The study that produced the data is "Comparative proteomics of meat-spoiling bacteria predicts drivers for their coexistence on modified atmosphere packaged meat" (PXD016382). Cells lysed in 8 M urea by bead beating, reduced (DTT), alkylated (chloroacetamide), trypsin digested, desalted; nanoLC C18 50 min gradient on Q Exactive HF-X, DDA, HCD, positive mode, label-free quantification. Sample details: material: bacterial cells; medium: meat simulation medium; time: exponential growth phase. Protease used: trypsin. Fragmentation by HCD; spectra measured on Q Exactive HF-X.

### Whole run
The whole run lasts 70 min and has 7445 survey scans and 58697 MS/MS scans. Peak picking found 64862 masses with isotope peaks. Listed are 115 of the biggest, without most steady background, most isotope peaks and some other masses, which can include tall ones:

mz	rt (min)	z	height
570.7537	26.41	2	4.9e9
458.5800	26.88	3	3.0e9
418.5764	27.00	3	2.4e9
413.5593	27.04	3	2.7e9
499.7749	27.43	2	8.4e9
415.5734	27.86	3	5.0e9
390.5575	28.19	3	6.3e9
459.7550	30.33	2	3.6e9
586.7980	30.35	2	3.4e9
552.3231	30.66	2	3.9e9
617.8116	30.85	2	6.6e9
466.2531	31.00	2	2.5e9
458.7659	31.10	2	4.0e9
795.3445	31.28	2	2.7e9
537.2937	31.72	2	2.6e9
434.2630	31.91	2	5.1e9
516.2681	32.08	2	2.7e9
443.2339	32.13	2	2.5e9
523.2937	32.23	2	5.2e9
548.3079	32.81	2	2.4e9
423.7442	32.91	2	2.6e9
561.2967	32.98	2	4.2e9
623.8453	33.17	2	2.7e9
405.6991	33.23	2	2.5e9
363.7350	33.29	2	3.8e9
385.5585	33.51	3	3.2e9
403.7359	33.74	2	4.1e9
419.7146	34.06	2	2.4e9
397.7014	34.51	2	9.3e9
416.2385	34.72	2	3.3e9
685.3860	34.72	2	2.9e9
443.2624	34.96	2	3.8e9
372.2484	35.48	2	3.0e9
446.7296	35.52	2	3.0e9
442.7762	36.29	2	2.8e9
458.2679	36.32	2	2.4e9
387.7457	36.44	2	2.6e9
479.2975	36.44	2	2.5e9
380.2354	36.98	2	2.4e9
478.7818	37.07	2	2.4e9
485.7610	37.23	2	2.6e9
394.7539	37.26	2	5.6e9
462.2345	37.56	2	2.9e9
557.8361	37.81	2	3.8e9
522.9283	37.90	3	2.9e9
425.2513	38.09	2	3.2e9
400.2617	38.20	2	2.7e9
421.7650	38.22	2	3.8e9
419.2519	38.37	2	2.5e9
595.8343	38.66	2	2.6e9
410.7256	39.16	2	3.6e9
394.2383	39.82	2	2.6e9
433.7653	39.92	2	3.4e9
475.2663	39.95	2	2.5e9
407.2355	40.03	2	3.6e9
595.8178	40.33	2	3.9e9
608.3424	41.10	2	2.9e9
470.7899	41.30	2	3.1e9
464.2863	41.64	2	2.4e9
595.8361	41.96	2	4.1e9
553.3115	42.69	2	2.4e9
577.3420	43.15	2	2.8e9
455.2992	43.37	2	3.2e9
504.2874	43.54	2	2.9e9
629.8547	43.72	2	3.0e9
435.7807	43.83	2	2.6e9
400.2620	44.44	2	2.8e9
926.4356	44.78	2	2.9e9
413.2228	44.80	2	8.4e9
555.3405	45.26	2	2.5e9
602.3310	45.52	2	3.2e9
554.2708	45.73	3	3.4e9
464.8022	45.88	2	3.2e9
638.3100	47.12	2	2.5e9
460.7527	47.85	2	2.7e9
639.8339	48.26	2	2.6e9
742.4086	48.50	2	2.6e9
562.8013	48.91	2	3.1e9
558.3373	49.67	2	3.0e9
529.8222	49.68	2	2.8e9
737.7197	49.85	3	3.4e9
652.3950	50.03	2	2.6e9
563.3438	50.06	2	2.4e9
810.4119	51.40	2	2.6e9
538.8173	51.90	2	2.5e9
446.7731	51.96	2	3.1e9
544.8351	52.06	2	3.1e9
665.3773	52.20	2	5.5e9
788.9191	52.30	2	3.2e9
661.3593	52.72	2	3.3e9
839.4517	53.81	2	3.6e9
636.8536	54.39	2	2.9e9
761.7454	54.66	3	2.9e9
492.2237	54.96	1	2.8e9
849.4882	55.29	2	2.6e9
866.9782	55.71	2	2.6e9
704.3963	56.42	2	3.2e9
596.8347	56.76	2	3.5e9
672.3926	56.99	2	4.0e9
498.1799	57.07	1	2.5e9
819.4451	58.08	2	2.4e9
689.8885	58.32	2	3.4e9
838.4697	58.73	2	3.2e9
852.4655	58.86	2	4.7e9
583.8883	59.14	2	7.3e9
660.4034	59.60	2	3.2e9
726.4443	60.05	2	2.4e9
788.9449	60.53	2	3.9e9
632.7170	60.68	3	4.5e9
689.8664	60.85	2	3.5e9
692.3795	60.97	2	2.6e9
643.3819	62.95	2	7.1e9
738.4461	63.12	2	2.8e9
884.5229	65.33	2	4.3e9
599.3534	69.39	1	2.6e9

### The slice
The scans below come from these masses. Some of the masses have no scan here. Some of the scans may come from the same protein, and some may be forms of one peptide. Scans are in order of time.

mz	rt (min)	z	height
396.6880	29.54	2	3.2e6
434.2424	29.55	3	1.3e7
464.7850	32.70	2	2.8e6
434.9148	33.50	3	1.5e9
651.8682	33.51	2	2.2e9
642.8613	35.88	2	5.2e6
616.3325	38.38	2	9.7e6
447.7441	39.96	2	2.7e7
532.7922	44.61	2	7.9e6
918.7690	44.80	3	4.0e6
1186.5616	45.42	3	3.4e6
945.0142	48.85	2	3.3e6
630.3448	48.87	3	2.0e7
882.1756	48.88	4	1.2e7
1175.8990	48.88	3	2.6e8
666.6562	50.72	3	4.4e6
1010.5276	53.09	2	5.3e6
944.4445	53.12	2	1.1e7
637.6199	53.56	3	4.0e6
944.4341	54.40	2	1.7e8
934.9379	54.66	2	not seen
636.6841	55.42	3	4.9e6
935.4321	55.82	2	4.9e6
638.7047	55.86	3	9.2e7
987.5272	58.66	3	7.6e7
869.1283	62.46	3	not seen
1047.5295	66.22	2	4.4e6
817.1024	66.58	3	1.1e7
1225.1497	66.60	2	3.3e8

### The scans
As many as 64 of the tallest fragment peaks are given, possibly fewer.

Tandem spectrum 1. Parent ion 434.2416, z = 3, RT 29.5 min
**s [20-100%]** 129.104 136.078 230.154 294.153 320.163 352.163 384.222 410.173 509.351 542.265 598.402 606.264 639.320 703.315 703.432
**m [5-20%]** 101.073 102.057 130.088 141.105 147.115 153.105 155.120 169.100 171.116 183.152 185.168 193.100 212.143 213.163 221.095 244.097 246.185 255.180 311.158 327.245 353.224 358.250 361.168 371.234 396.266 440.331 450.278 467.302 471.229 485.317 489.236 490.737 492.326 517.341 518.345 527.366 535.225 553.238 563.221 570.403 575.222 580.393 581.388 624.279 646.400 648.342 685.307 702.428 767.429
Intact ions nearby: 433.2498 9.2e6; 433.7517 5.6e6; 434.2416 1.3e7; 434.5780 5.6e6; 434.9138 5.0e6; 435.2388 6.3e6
Peptide: KVVISAPASGD(-h2o)M(ox)K, probability 55%; alternatively KVVISAPAS(-h2o)GDM(ox)K, probability 35%; alternatively anything else, probability 10%
The site of the modification is ambiguous.
Source protein: Glyceraldehyde-3-phosphate dehydrogenase (gap, A0A1D2K175)
Annotated peaks (first sequence):
  129.104 y1-H2O
  130.088 y1-NH3
  147.115 y1
  155.120 b3-H2O²⁺
  230.154 y2-CH4SO
  255.180 b5-H2O²⁺
  294.153 y2
  320.163 y7-CH4SO²⁺
  327.245 b3
  352.163 y7²⁺
  371.234 int. VISA
  410.173 int. PASGD(-h2o)
  440.331 b4
  471.229 y5-CH4SO
  509.351 b5-H2O
  527.366 b5
  535.225 y5
  542.265 y6-CH4SO
  570.403 a6
  580.393 b6-H2O
  598.402 b6
  606.264 y6
  639.320 y7-CH4SO
  685.307 y7-H2O
  703.315 y7

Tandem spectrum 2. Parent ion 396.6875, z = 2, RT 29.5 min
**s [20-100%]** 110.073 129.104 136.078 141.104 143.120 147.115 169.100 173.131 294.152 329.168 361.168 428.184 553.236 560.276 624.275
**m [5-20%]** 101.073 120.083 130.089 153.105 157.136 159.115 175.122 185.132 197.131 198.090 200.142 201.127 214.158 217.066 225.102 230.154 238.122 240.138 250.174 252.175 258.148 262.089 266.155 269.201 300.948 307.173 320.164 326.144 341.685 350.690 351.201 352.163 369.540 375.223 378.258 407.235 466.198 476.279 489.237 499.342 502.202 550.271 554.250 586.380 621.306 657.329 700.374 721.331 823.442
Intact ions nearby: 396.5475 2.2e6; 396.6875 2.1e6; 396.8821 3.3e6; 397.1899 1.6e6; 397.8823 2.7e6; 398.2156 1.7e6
Peptide: APASGDM(ox)K, probability 99%
Source protein: Glyceraldehyde-3-phosphate dehydrogenase (gap, A0A1D2K175)
Annotated peaks:
  129.104 y1-H2O
  130.089 y1-NH3
  141.104 a2
  147.115 y1
  169.100 b2
  230.154 y2-CH4SO
  240.138 b3
  294.152 y2
  329.168 y7-CH4SO²⁺
  352.163 y7-H2O²⁺
  361.168 y7²⁺
  428.184 int. PASGD
  489.237 y5-CH4SO
  553.236 y5
  560.276 y6-CH4SO
  624.275 y6
  657.329 y7-CH4SO
  721.331 y7

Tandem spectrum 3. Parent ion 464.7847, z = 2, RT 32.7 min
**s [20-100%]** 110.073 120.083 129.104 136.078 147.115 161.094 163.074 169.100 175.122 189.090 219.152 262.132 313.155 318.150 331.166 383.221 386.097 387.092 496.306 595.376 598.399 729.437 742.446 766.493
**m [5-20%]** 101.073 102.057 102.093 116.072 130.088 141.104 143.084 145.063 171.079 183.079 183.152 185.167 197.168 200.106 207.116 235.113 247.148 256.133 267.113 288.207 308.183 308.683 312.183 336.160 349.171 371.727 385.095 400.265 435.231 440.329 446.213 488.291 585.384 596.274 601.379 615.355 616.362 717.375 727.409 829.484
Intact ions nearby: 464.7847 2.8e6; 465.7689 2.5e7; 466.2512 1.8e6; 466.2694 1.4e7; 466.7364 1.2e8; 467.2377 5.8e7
Peptide: KVVISAPASG, probability 50%; alternatively anything else, probability 50%
Source protein: Glyceraldehyde-3-phosphate dehydrogenase (gap, A0A1D2K175), if the peptide is right
Annotated peaks:
  145.063 y2-H2O
  163.074 y2
  313.155 y4-H2O
  331.166 y4
  440.329 b4
  598.399 b6
  766.493 b8

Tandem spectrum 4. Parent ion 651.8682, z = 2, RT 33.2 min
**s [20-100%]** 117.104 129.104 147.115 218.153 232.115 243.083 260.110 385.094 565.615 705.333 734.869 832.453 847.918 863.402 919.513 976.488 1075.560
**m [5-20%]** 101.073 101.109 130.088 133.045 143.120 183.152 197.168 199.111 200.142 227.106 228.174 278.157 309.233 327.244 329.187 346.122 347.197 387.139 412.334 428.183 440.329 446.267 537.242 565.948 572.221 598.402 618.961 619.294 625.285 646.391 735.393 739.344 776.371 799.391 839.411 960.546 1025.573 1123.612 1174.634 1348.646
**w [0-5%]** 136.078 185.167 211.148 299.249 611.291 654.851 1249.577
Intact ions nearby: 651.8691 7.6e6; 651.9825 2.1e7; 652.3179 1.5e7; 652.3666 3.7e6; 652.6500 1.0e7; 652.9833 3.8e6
Peptide: KVVISAPASGDMK, probability 99%
Source protein: Glyceraldehyde-3-phosphate dehydrogenase (gap, A0A1D2K175)
Annotated peaks:
  101.109 a1
  129.104 y1-H2O
  130.088 y1-NH3
  147.115 y1
  211.148 b2-NH3
  228.174 b2
  278.157 y2
  299.249 a3
  309.233 b3-H2O
  327.244 b3
  412.334 a4
  428.183 int. PASGD
  440.329 b4
  537.242 y5
  598.402 b6
  705.333 y7
  776.371 y8
  863.402 y9
  976.488 y10
  1025.573 b11
  1075.560 y11
  1174.634 y12

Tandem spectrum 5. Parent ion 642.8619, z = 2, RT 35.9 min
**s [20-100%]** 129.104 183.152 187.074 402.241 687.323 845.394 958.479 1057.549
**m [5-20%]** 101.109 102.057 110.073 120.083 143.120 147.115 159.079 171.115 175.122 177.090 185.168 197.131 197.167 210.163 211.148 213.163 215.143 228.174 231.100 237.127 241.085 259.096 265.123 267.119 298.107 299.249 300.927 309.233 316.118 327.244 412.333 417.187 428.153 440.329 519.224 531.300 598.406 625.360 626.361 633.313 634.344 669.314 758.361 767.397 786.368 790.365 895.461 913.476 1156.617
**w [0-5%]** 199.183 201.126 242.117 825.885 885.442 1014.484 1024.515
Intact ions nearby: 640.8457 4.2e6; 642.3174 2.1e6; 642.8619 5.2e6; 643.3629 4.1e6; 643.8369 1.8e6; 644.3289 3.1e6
Compared with scan 4, this peptide measures about 18.01 Da lighter. The peaks in common include that scan's b2, b3, b4, b6 and y1. Shifted by that mass: scan 4's y7 to 687.323, y8 to 758.361, y9 to 845.394, y10 to 958.479, y11 to 1057.549.
Peptide: KVVISAPASGD(-h2o)MK, probability 50%; alternatively KVVISAPAS(-h2o)GDMK, probability 30%; alternatively anything else, probability 20%
The site of the modification is ambiguous.
Source protein: Glyceraldehyde-3-phosphate dehydrogenase (gap, A0A1D2K175)
Annotated peaks (first sequence):
  101.109 a1
  129.104 y1-H2O
  147.115 y1
  210.163 b2-H2O
  211.148 b2-NH3
  228.174 b2
  299.249 a3
  309.233 b3-H2O
  327.244 b3
  412.333 a4
  440.329 b4
  598.406 b6
  634.344 precursor-NH3²⁺
  669.314 y7-H2O
  687.323 y7
  758.361 y8
  845.394 y9
  958.479 y10
  1057.549 y11
  1156.617 y12

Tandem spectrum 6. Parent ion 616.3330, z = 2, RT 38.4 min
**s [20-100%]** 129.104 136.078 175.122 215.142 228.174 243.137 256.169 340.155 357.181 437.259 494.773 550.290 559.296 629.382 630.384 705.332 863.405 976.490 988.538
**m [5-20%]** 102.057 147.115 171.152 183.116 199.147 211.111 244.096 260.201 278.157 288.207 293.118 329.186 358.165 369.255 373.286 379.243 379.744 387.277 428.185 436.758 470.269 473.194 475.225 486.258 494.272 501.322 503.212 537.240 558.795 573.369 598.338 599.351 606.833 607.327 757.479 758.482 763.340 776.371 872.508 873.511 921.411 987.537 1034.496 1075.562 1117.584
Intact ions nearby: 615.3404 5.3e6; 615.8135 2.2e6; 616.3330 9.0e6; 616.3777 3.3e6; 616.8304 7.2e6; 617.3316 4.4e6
Compared with scan 4, the neutral mass is about 71.07 Da lighter. The peaks in common include that scan's y1, y2, y5, y7, y8, y9, y10 and y11. Shifted by that mass: scan 4's b3 to 256.169 (b2 here), b4 to 369.255 (b3 here).
Peptide: (cam)-VVISAPASGDMK, probability 80%; alternatively anything else, probability 20%
Source protein: Glyceraldehyde-3-phosphate dehydrogenase (gap, A0A1D2K175), if the peptide is right
Annotated peaks:
  129.104 a1
  147.115 y1
  228.174 a2
  256.169 b2
  278.157 y2
  369.255 b3
  428.185 int. PASGD
  537.240 y5
  607.327 precursor-H2O²⁺
  705.332 y7
  776.371 y8
  863.405 y9
  976.490 y10
  1075.562 y11

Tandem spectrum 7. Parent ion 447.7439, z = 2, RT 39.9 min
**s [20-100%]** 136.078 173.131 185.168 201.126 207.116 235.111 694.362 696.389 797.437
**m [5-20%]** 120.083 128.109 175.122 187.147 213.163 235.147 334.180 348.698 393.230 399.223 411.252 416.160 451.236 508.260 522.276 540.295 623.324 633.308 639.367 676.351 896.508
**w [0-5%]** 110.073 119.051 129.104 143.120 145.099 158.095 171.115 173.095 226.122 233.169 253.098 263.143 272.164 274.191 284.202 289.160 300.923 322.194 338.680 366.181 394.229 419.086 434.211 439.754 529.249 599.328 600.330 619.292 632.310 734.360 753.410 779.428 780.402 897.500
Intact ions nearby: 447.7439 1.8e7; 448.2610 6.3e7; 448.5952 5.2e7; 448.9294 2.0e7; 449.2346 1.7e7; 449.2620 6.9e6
Peptide: SIATAFER, probability 99%
Source protein: Phosphoserine phosphatase (CNY62_07885, A0A1D2JVZ4)
Annotated peaks:
  120.083 immonium F
  158.095 y1-NH3
  173.131 a2
  175.122 y1
  201.126 b2
  272.164 b3
  338.680 y6-H2O²⁺
  434.211 y3-NH3
  451.236 y3
  522.276 y4
  623.324 y5
  676.351 y6-H2O
  694.362 y6
Likely co-fragmented peptide: LVAYVTGVEHVR, 3+, precursor 448.26. Ions: b2 213.163, y2 274.191, b3 284.202, y3 411.252, y4 540.295, y5 639.367, y6 696.389, y7 797.437, y8 896.508

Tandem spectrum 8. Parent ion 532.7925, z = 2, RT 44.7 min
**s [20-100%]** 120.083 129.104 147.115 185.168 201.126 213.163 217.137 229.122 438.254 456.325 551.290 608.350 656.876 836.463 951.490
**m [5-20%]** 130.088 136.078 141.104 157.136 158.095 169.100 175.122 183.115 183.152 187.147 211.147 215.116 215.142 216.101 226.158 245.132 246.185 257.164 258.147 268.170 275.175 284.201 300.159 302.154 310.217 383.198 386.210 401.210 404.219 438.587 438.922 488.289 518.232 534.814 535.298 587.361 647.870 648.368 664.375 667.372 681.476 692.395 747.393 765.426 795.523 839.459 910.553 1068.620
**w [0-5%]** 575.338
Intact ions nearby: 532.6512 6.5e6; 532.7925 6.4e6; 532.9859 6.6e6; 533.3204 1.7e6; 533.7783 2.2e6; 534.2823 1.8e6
Peptide: IDATLFEQK, probability 99%
Source protein: Phosphoserine phosphatase (CNY62_07885, A0A1D2JVZ4)
Annotated peaks:
  120.083 immonium F
  129.104 y1-H2O
  130.088 y1-NH3
  147.115 y1
  201.126 a2
  229.122 b2
  257.164 y2-H2O
  258.147 y2-NH3
  275.175 y2
  300.159 b3
  383.198 b4-H2O
  386.210 y3-H2O
  401.210 b4
  404.219 y3
  551.290 y4
  664.375 y5
  765.426 y6
  836.463 y7
  951.490 y8
Likely co-fragmented peptide: VLAPFGTDNPKPLVK, 3+, precursor 532.65. Ions: b2 213.163, y2 246.185, b3 284.201, y4 456.325, y6 681.476, y7 795.523, y8 910.553, y10 1068.620

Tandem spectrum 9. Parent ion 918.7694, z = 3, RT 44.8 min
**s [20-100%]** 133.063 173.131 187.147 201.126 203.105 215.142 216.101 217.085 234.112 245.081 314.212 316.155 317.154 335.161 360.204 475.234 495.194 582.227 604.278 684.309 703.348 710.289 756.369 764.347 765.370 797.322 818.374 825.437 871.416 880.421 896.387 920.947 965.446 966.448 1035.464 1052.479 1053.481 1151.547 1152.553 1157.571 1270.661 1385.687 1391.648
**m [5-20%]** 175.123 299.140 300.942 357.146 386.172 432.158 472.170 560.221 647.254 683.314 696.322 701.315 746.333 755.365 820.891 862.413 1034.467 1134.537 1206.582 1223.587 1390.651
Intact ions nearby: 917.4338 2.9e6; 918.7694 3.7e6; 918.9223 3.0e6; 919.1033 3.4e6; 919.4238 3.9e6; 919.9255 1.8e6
Peptide: TIVYNVNHSELDGSETVVSGASC(cam)TTN, probability 99%
Source protein: Glyceraldehyde-3-phosphate dehydrogenase (gap, A0A1D2K175)
Annotated peaks:
  133.063 y1
  173.131 int. TV-CO
  187.147 a2
  201.126 int. TV
  203.105 int. TT
  215.142 b2
  216.101 y2-H2O
  217.085 y2-NH3
  234.112 y2
  314.212 b3
  317.154 y3-H2O
  335.161 y3
  495.194 y4
  582.227 y5
  710.289 y7
  756.369 b14-H2O²⁺
  765.370 b14²⁺
  797.322 y8
  820.891 b15-H2O²⁺
  871.416 b16-H2O²⁺
  880.421 b16²⁺
  896.387 y9
  920.947 b17-H2O²⁺
  1157.571 b10
  1270.661 b11
  1385.687 b12

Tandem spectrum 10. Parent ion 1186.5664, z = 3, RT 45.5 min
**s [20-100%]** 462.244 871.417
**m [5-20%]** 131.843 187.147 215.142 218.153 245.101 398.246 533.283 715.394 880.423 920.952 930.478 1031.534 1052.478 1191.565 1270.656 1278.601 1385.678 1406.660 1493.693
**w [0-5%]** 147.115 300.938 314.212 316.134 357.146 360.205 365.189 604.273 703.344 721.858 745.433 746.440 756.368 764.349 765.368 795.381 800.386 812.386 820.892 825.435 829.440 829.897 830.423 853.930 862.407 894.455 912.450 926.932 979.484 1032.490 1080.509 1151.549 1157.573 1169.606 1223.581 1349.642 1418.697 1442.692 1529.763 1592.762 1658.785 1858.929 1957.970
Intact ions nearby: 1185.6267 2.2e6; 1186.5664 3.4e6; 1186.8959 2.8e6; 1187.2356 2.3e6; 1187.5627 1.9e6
Peptide: no reliable match

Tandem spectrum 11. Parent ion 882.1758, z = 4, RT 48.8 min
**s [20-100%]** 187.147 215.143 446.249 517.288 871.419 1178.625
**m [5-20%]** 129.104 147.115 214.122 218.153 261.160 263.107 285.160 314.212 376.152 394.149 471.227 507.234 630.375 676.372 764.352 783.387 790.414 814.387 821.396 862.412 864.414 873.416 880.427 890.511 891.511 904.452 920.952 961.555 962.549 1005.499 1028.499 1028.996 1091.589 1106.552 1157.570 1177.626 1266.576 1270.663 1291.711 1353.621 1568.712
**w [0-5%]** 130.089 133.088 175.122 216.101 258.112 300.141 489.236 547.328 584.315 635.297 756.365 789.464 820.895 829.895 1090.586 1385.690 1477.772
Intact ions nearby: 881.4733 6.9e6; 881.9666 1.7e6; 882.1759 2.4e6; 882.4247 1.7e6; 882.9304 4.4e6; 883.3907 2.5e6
Relative to scan 9, this peptide measures about 771.39 Da heavier. Recurring here: that scan's b2, b3, b10, b11, b12 and b16²⁺. Moved by the same mass: that scan's y1 to 904.452 (y8 here), y2 to 1005.499 (y9 here), y3 to 1106.552 (y10 here), y4 to 1266.576 (y11 here), y5 to 1353.621 (y12 here).
Peptide: TIVYNVNHSELDGSETVVSGASC(cam)TTNC(cam)LAPMAK, probability 99%
Source protein: Glyceraldehyde-3-phosphate dehydrogenase (gap, A0A1D2K175)
Annotated peaks:
  129.104 y1-H2O
  130.089 y1-NH3
  147.115 y1
  187.147 a2
  215.143 b2
  216.101 int. TN
  218.153 y2
  300.141 int. APM
  314.212 b3
  446.249 y4
  517.288 y5
  630.375 y6
  756.365 b14-H2O²⁺
  790.414 y7
  820.895 b15-H2O²⁺
  821.396 b15-H2O²⁺ iso1
  829.895 b15²⁺
  871.419 b16-H2O²⁺
  880.427 b16²⁺
  904.452 y8
  920.952 b17-H2O²⁺
  1005.499 y9
  1106.552 y10
  1157.570 b10
  1266.576 y11
  1270.663 b11
  1353.621 y12
  1385.690 b12
  1568.712 y15
Likely co-fragmented peptide: VNAGELSEATIETATVR, 2+, precursor 880.97. Ions: y1 175.122, b2 214.122, b3 285.160, b5 471.227, y5 547.328, b6 584.315, y6 676.372, y7 789.464, y8 890.511, y10 1090.586, y11 1177.626

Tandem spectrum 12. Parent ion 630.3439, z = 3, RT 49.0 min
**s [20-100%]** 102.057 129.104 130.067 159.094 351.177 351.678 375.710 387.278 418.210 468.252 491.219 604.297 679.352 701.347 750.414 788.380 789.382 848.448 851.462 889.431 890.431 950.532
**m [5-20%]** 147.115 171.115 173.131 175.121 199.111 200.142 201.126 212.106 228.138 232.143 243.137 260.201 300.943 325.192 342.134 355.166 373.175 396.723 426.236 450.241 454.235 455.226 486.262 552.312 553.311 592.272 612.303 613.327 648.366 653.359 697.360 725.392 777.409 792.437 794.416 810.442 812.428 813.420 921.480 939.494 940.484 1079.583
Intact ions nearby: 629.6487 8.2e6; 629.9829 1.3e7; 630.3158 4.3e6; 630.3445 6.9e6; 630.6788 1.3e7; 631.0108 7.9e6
Peptide: EDKIPNLEVTPTYEIK, probability 99%
Source protein: Phosphoserine phosphatase (CNY62_07885, A0A1D2JVZ4)
Annotated peaks:
  102.057 a1
  129.104 y1-H2O
  147.115 y1
  260.201 y2
  325.192 int. IPN
  355.166 b3-H2O
  373.175 b3
  375.710 y6²⁺
  396.723 b7-H2O²⁺
  426.236 y7²⁺
  454.235 int. PNLE
  468.252 b4-H2O
  486.262 b4
  491.219 int. PTYE
  552.312 y4
  653.359 y5
  679.352 b6-H2O
  697.360 b6
  750.414 y6
  792.437 b7-H2O
  810.442 b7
  851.462 y7
  921.480 b8-H2O
  939.494 b8
  950.532 y8
  1079.583 y9

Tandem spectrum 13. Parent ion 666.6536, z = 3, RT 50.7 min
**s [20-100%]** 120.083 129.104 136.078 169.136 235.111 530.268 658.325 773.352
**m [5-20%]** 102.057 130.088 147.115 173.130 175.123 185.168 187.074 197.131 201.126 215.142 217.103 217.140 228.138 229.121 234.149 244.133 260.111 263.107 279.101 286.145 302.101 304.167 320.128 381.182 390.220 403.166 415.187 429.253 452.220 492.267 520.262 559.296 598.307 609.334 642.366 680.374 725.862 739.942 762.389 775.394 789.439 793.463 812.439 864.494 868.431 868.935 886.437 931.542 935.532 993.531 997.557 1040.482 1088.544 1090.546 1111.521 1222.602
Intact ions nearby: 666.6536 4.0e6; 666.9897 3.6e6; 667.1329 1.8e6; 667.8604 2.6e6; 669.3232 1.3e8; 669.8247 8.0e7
Peptide: FDGEVEVNDGFFNVN(-nh3)GKK, probability 55%; alternatively FDGEVEVNDGFFN(-nh3)VNGKK, probability 20%; alternatively anything else, probability 25%
The site of the modification is ambiguous.
Source protein: Glyceraldehyde-3-phosphate dehydrogenase (gap, A0A1D2K175), if the peptide is right
Annotated peaks (first sequence):
  102.057 immonium E
  120.083 immonium F
  129.104 y1-H2O
  130.088 y1-NH3
  147.115 y1
  235.111 a2
  263.107 b2
  286.145 int. GEV
  302.101 int. DGE
  320.128 b3
  415.187 int. GEVE
  429.253 y4
  642.366 y6
  725.862 y13²⁺
  775.394 y14²⁺
  789.439 y7
  868.431 y16²⁺
  868.935 y16²⁺ iso1
  993.531 y9
  1090.546 y10-H2O
  1222.602 y11

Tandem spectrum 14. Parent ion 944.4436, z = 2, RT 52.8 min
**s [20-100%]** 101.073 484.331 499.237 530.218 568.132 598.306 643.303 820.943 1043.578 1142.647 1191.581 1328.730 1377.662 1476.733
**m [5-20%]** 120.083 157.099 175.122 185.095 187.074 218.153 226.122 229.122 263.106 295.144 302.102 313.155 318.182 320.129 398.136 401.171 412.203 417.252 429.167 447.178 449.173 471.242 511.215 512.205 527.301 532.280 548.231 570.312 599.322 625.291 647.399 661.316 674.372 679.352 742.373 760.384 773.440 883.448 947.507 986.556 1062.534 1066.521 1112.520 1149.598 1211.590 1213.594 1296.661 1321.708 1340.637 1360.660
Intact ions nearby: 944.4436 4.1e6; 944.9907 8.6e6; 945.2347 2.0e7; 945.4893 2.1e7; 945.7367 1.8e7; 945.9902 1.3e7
Peptide: FDGEVEVNDGFFN(deam)VNGK, probability 90%
Source protein: Glyceraldehyde-3-phosphate dehydrogenase (gap, A0A1D2K175)
Annotated peaks:
  120.083 immonium F
  263.106 b2
  318.182 y3
  320.129 b3
  417.252 y4
  449.173 b4
  532.280 y5
  679.352 y6
  883.448 y8
  1112.520 y10
  1211.590 y11
  1340.637 y12

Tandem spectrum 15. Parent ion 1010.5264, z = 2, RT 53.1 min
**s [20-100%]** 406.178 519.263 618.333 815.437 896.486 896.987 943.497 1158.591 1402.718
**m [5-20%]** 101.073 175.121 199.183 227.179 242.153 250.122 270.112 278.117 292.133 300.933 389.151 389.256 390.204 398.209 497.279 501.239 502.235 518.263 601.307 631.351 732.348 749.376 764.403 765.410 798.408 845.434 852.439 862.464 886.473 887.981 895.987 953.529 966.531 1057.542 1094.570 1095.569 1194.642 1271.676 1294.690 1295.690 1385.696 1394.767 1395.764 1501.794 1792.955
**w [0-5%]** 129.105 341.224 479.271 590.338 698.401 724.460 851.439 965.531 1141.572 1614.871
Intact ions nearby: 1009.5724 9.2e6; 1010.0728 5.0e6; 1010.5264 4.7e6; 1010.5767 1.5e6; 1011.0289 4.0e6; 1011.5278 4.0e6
Peptide: NYQLVMLTNGAPSLQNEK, probability 99%
Source protein: Phosphoserine phosphatase (CNY62_07885, A0A1D2JVZ4)
Annotated peaks:
  101.073 immonium Q
  129.105 y1-H2O
  242.153 int. QL
  250.122 a2
  278.117 b2
  292.133 int. YQ
  341.224 int. QLV
  389.151 b3-NH3
  390.204 y3
  406.178 b3
  501.239 y4-NH3
  502.235 b4-NH3
  518.263 y4
  519.263 b4
  590.338 a5
  601.307 b5-NH3
  618.333 b5
  631.351 y5
  732.348 b6-NH3
  749.376 b6
  798.408 y7-NH3
  815.437 y7
  845.434 b7-NH3
  862.464 b7
  886.473 y8
  943.497 y9
  1057.542 y10
  1141.572 y11-NH3
  1158.591 y11
  1271.676 y12
  1385.696 y13-NH3
  1402.718 y13
  1501.794 y14
  1614.871 y15

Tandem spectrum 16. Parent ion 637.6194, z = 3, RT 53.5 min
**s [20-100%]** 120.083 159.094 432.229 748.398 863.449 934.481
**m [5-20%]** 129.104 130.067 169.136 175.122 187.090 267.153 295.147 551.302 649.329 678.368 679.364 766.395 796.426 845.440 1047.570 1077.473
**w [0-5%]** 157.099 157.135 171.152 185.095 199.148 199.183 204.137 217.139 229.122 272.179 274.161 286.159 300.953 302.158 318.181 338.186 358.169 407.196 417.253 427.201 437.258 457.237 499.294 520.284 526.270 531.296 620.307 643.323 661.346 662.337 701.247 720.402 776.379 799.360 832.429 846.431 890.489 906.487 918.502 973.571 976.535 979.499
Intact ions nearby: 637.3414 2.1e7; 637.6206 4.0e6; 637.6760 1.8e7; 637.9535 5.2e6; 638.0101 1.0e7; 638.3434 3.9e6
Peptide: FDGEVEVNDGFFNVNGK and an aluminium ion in place of three protons (+23.958 Da), position not fixed by the fragments, probability 40%; alternatively anything else, probability 60%
Source protein: Glyceraldehyde-3-phosphate dehydrogenase (gap, A0A1D2K175), if the peptide is right
Annotated peaks:
  120.083 immonium F
  129.104 y1-H2O
  204.137 y2
  318.181 y3
  417.253 y4
  531.296 y5
  661.346 y6-NH3
  678.368 y6
  701.247 b6

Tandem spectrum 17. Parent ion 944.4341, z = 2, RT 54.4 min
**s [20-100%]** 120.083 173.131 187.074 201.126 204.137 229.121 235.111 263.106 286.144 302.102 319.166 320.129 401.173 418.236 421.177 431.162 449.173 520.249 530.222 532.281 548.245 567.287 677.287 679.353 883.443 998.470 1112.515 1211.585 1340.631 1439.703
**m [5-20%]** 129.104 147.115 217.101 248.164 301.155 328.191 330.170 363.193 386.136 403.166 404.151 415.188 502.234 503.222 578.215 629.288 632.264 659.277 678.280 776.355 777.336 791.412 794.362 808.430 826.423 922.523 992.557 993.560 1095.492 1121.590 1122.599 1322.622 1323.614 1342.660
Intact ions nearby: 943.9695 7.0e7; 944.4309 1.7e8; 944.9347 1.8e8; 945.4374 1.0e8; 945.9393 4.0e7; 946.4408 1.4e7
Same precursor as scan 14, but 2 min later. A modification may sit on another residue here, which would move the fragments between the two sites. Shared peaks include scan 14's b3, b4, y5, y6, y8, y10, y11 and y12.
Peptide: FDGEVEVNDGFFNVN(deam)GK, probability 99%
Source protein: Glyceraldehyde-3-phosphate dehydrogenase (gap, A0A1D2K175)
Annotated peaks:
  120.083 immonium F
  129.104 y1-H2O
  147.115 y1
  187.074 int. GE
  201.126 int. EV-CO
  204.137 y2
  229.121 int. EV
  235.111 a2
  263.106 b2
  286.144 int. GEV
  301.155 y3-H2O
  302.102 int. DGE
  319.166 y3
  320.129 b3
  328.191 int. VEV
  401.173 int. DGEV
  415.188 int. GEVE
  418.236 y4
  421.177 a4
  431.162 b4-H2O
  449.173 b4
  520.249 a5
  532.281 y5
  548.245 b5
  659.277 b6-H2O
  677.287 b6
  679.353 y6
  776.355 b7
  826.423 y7
  883.443 y8
  998.470 y9
  1095.492 y10-NH3
  1112.515 y10
  1211.585 y11
  1322.622 y12-H2O
  1323.614 y12-NH3
  1340.631 y12
  1439.703 y13

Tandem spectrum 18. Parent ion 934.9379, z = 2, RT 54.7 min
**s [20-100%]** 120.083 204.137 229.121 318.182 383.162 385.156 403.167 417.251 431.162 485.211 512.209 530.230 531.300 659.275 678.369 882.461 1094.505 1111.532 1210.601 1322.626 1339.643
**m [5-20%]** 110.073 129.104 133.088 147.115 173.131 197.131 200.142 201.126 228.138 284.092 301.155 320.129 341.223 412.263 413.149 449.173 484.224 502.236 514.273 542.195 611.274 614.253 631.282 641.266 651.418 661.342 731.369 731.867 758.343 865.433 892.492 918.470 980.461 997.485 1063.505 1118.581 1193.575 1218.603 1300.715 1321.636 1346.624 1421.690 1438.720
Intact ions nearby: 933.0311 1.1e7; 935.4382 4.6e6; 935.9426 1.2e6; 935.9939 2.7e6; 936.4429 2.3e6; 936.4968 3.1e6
Compared with scan 17, the neutral mass is about 18.99 Da lighter. The peaks in common include scan 17's b3, y1 and y2.
Peptide: FDGE(-h2o)VEVNDGFFNVNGK, probability 80%; alternatively FD(-h2o)GEVEVNDGFFNVNGK, probability 5%
The site of the modification is ambiguous.
Source protein: Glyceraldehyde-3-phosphate dehydrogenase (gap, A0A1D2K175)
Annotated peaks (first sequence):
  120.083 immonium F
  129.104 y1-H2O
  147.115 y1
  201.126 int. VE-CO
  204.137 y2
  229.121 int. VE
  284.092 int. DGE(-h2o)
  301.155 y3-NH3
  318.182 y3
  320.129 b3
  383.162 int. DGE(-h2o)V
  403.167 a4
  413.149 b4-H2O
  417.251 y4
  431.162 b4
  502.236 a5
  514.273 y5-NH3
  530.230 b5
  531.300 y5
  631.282 a6
  641.266 b6-H2O
  659.275 b6
  661.342 y6-NH3
  678.369 y6
  758.343 b7
  865.433 y8-NH3
  882.461 y8
  980.461 y9-NH3
  997.485 y9
  1094.505 y10-NH3
  1111.532 y10
  1193.575 y11-NH3
  1210.601 y11
  1321.636 y12-H2O
  1322.626 y12-NH3
  1339.643 y12
  1421.690 y13-NH3
  1438.720 y13

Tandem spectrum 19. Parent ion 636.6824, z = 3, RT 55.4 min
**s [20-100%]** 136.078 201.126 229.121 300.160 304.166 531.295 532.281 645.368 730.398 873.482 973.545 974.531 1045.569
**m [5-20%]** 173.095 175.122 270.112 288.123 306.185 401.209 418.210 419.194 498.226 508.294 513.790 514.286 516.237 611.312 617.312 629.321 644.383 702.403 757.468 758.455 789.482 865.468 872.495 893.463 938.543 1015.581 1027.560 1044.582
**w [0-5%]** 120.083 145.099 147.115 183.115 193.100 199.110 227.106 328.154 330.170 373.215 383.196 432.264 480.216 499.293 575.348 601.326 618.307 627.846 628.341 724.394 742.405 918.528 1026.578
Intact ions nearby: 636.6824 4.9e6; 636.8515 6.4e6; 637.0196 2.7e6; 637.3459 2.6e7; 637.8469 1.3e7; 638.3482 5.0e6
Peptide: RESPFLYPETLSVLEK, probability 90%
Source protein: Phosphoserine phosphatase (CNY62_07885, A0A1D2JVZ4)
Annotated peaks:
  120.083 immonium F
  136.078 immonium Y
  147.115 y1
  499.293 y9-H2O²⁺
  508.294 y9²⁺
  575.348 y5
  617.312 b5
  702.403 a6
  730.398 b6
  789.482 y7
  865.468 a7
  893.463 b7
  918.528 y8
  1015.581 y9
Likely co-fragmented peptide: DLATDLIINER, 2+, precursor 636.85. Ions: y1 175.122, b2 229.121, b3 300.160, y2 304.166, b4 401.209, y3 418.210, b5 516.237, y4 531.295, b6 629.321, y5 644.383, b7 742.405, y6 757.468, y7 872.495, y8 973.545, y9 1044.582

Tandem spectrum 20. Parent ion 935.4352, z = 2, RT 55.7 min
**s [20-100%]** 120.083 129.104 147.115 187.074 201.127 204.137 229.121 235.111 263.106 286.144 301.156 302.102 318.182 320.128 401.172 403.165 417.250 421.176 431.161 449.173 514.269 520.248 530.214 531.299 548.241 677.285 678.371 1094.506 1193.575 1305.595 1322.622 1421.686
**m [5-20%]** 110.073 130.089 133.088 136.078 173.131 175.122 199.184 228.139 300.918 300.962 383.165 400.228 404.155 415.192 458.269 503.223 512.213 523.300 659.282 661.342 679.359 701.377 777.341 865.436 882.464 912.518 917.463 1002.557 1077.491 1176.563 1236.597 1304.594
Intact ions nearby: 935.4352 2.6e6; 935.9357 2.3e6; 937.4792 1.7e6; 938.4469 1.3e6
Compared with scan 17, the neutral mass is about 18.00 Da lighter. The peaks in common include that scan's b2, b3, b4, b5, b6, y1 and y2. Moved by the same mass: that scan's y10 to 1094.506, y11 to 1193.575, y12 to 1322.622, y13 to 1421.686.
Peptide: FDGEVEVN(-nh3)DGFFNVNGK, probability 55%; alternatively FDGEVEVNDGFFN(-nh3)VNGK, probability 10%; alternatively anything else, probability 35%
The site of the modification is ambiguous.
Source protein: Glyceraldehyde-3-phosphate dehydrogenase (gap, A0A1D2K175), if the peptide is right
Annotated peaks (first sequence):
  120.083 immonium F
  129.104 y1-H2O
  130.089 y1-NH3
  147.115 y1
  187.074 int. GE
  201.127 int. EV-CO
  204.137 y2
  229.121 int. EV
  235.111 a2
  263.106 b2
  286.144 int. GEV
  301.156 y3-NH3
  302.102 int. DGE
  318.182 y3
  320.128 b3
  400.228 y4-NH3
  401.172 int. DGEV
  417.250 y4
  421.176 a4
  431.161 b4-H2O
  449.173 b4
  514.269 y5-NH3
  520.248 a5
  531.299 y5
  548.241 b5
  659.282 b6-H2O
  661.342 y6-NH3
  677.285 b6
  678.371 y6
  865.436 y8-NH3
  882.464 y8
  1077.491 y10-NH3
  1094.506 y10
  1193.575 y11
  1304.594 y12-H2O
  1305.595 y12-NH3
  1322.622 y12
  1421.686 y13

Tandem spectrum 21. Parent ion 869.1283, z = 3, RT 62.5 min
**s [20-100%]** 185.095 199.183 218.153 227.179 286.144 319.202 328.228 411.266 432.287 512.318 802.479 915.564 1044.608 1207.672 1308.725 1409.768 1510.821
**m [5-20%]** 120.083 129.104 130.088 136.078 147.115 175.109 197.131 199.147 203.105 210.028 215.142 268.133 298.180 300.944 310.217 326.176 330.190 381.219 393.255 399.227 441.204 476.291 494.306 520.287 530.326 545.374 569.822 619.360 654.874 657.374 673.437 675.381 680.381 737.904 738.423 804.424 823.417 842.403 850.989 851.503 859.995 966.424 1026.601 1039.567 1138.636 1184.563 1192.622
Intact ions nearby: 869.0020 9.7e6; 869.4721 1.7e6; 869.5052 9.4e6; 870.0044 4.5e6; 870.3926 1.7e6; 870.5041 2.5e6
Peptide: RIQNVEGLEVVAINDLTDASQLAH, probability 55%; alternatively anything else, probability 45%
Source protein: Glyceraldehyde-3-phosphate dehydrogenase (gap, A0A1D2K175), if the peptide is right
Annotated peaks:
  399.227 b7²⁺
  520.287 b9²⁺
  569.822 b10²⁺
  619.360 b11²⁺
  654.874 b12²⁺
  842.403 y8
  1039.567 b9
  1138.636 b10
  1184.563 y11
  1308.725 b12

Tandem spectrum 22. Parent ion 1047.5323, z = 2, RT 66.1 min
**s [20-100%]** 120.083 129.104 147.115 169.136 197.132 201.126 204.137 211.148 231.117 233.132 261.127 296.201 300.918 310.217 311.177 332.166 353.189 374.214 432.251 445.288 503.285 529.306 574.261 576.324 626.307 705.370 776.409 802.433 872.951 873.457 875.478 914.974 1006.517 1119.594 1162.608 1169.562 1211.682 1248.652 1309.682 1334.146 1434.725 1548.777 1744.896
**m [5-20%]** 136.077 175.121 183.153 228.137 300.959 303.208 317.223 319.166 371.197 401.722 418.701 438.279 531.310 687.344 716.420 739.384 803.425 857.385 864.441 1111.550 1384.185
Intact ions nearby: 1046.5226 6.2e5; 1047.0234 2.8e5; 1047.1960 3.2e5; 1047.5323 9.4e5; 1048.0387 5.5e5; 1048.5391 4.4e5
Peptide: FTTPVNWELMVAEMQAVK, probability 90%
Source protein: Putative sugar kinase (BTBSAS_140009, A0A1D2KUP2)
Annotated peaks:
  120.083 immonium F
  129.104 y1-H2O
  147.115 y1
  231.117 b2-H2O
  311.177 int. PVN
  317.223 y3
  332.166 b3-H2O
  445.288 y4
  576.324 y5
  705.370 y6
  739.384 int. PVNWEL
  776.409 y7
  864.441 y15-NH3²⁺
  872.951 y15²⁺
  873.457 y15²⁺ iso1
  875.478 y8
  914.974 y16-NH3²⁺
  1006.517 y9
  1119.594 y10
  1248.652 y11
  1434.725 y12
  1548.777 y13
  1744.896 y15

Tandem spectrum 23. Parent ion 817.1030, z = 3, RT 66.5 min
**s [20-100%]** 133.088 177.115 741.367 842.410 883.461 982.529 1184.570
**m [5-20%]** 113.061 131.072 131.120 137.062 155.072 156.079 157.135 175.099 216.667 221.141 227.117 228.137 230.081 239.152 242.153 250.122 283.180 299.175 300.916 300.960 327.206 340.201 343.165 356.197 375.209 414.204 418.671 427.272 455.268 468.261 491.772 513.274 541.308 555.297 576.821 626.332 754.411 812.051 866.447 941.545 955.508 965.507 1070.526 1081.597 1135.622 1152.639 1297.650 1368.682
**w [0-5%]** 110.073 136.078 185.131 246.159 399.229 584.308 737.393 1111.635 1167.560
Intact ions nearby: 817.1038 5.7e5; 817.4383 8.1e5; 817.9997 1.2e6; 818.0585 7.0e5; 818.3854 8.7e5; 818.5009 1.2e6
Peptide: IQNVEGLEVVAINDLTDASQLAH, probability 99%
Source protein: Glyceraldehyde-3-phosphate dehydrogenase (gap, A0A1D2K175)
Annotated peaks:
  110.073 immonium H
  156.079 y1
  227.117 y2
  242.153 b2
  299.175 int. AIN
  340.201 y3
  343.165 int. NVE
  356.197 b3
  399.229 int. VEGL
  414.204 int. AIND
  427.272 a4
  455.268 b4
  468.261 y4
  555.297 y5
  584.308 b5
  626.332 y6
  737.393 b7-NH3
  741.367 y7
  754.411 b7
  842.410 y8
  866.447 b8-NH3
  883.461 b8
  955.508 y9
  965.507 b9-NH3
  982.529 b9
  1070.526 y10
  1081.597 b10
  1135.622 b11-NH3
  1152.639 b11
  1167.560 y11-NH3
  1184.570 y11
  1297.650 y12
  1368.682 y13

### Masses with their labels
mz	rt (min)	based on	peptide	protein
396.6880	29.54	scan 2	APASGDM(ox)K	gap
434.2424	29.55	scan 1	KVVISAPASGD(-h2o)M(ox)K (site uncertain)	gap
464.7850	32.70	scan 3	KVVISAPASG (uncertain)	gap, if the peptide is right
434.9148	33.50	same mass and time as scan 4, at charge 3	KVVISAPASGDMK	gap
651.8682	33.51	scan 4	KVVISAPASGDMK	gap
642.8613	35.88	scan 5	KVVISAPASGD(-h2o)MK (site uncertain)	gap
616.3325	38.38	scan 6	(cam)-VVISAPASGDMK (uncertain)	gap, if the peptide is right
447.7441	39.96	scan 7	SIATAFER	Phosphoserine phosphatase (A0A1D2JVZ4)
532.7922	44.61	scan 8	IDATLFEQK	Phosphoserine phosphatase (A0A1D2JVZ4)
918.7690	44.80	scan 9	TIVYNVNHSELDGSETVVSGASC(cam)TTN	gap
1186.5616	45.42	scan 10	not assigned	-
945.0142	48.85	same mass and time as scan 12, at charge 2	EDKIPNLEVTPTYEIK	Phosphoserine phosphatase (A0A1D2JVZ4)
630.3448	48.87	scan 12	EDKIPNLEVTPTYEIK	Phosphoserine phosphatase (A0A1D2JVZ4)
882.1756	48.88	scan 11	TIVYNVNHSELDGSETVVSGASC(cam)TTNC(cam)LAPMAK	gap
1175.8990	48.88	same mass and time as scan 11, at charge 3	TIVYNVNHSELDGSETVVSGASC(cam)TTNC(cam)LAPMAK	gap
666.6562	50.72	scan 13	FDGEVEVNDGFFNVN(-nh3)GKK (uncertain)	gap, if the peptide is right
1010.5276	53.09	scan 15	NYQLVMLTNGAPSLQNEK	Phosphoserine phosphatase (A0A1D2JVZ4)
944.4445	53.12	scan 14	FDGEVEVNDGFFN(deam)VNGK	gap
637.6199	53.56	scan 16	FDGEVEVNDGFFNVNGK with an aluminium ion in place of three protons (+23.958 Da); the site is not settled (only a guess)	gap, if the peptide is right
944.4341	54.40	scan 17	FDGEVEVNDGFFNVN(deam)GK	gap
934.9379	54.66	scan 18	FDGE(-h2o)VEVNDGFFNVNGK (site uncertain)	gap
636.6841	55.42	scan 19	RESPFLYPETLSVLEK	Phosphoserine phosphatase (A0A1D2JVZ4)
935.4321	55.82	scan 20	FDGEVEVN(-nh3)DGFFNVNGK (uncertain)	gap, if the peptide is right
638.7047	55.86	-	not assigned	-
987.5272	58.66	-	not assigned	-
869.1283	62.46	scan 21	RIQNVEGLEVVAINDLTDASQLAH (uncertain)	gap, if the peptide is right
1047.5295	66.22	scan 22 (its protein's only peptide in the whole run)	FTTPVNWELMVAEMQAVK	Putative sugar kinase (A0A1D2KUP2) (rests on one peptide)
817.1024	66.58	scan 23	IQNVEGLEVVAINDLTDASQLAH	gap
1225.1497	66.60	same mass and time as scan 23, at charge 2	IQNVEGLEVVAINDLTDASQLAH	gap

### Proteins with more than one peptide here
- Scans 1, 2, 4, 5, 9, 11, 14, 17, 18 and 23: 6 peptides of Glyceraldehyde-3-phosphate dehydrogenase (gap, A0A1D2K175). These scans cover residues 21-43, 54-70 and 116-161 of its 338 residues. Scans 3, 6, 13, 16, 20 and 21 may belong here too.
- Scans 7, 8, 12, 15 and 19: 5 peptides of Phosphoserine phosphatase (CNY62_07885, A0A1D2JVZ4). These scans cover residues 20-27, 38-46, 128-143, 147-164 and 235-250 of its 262 residues.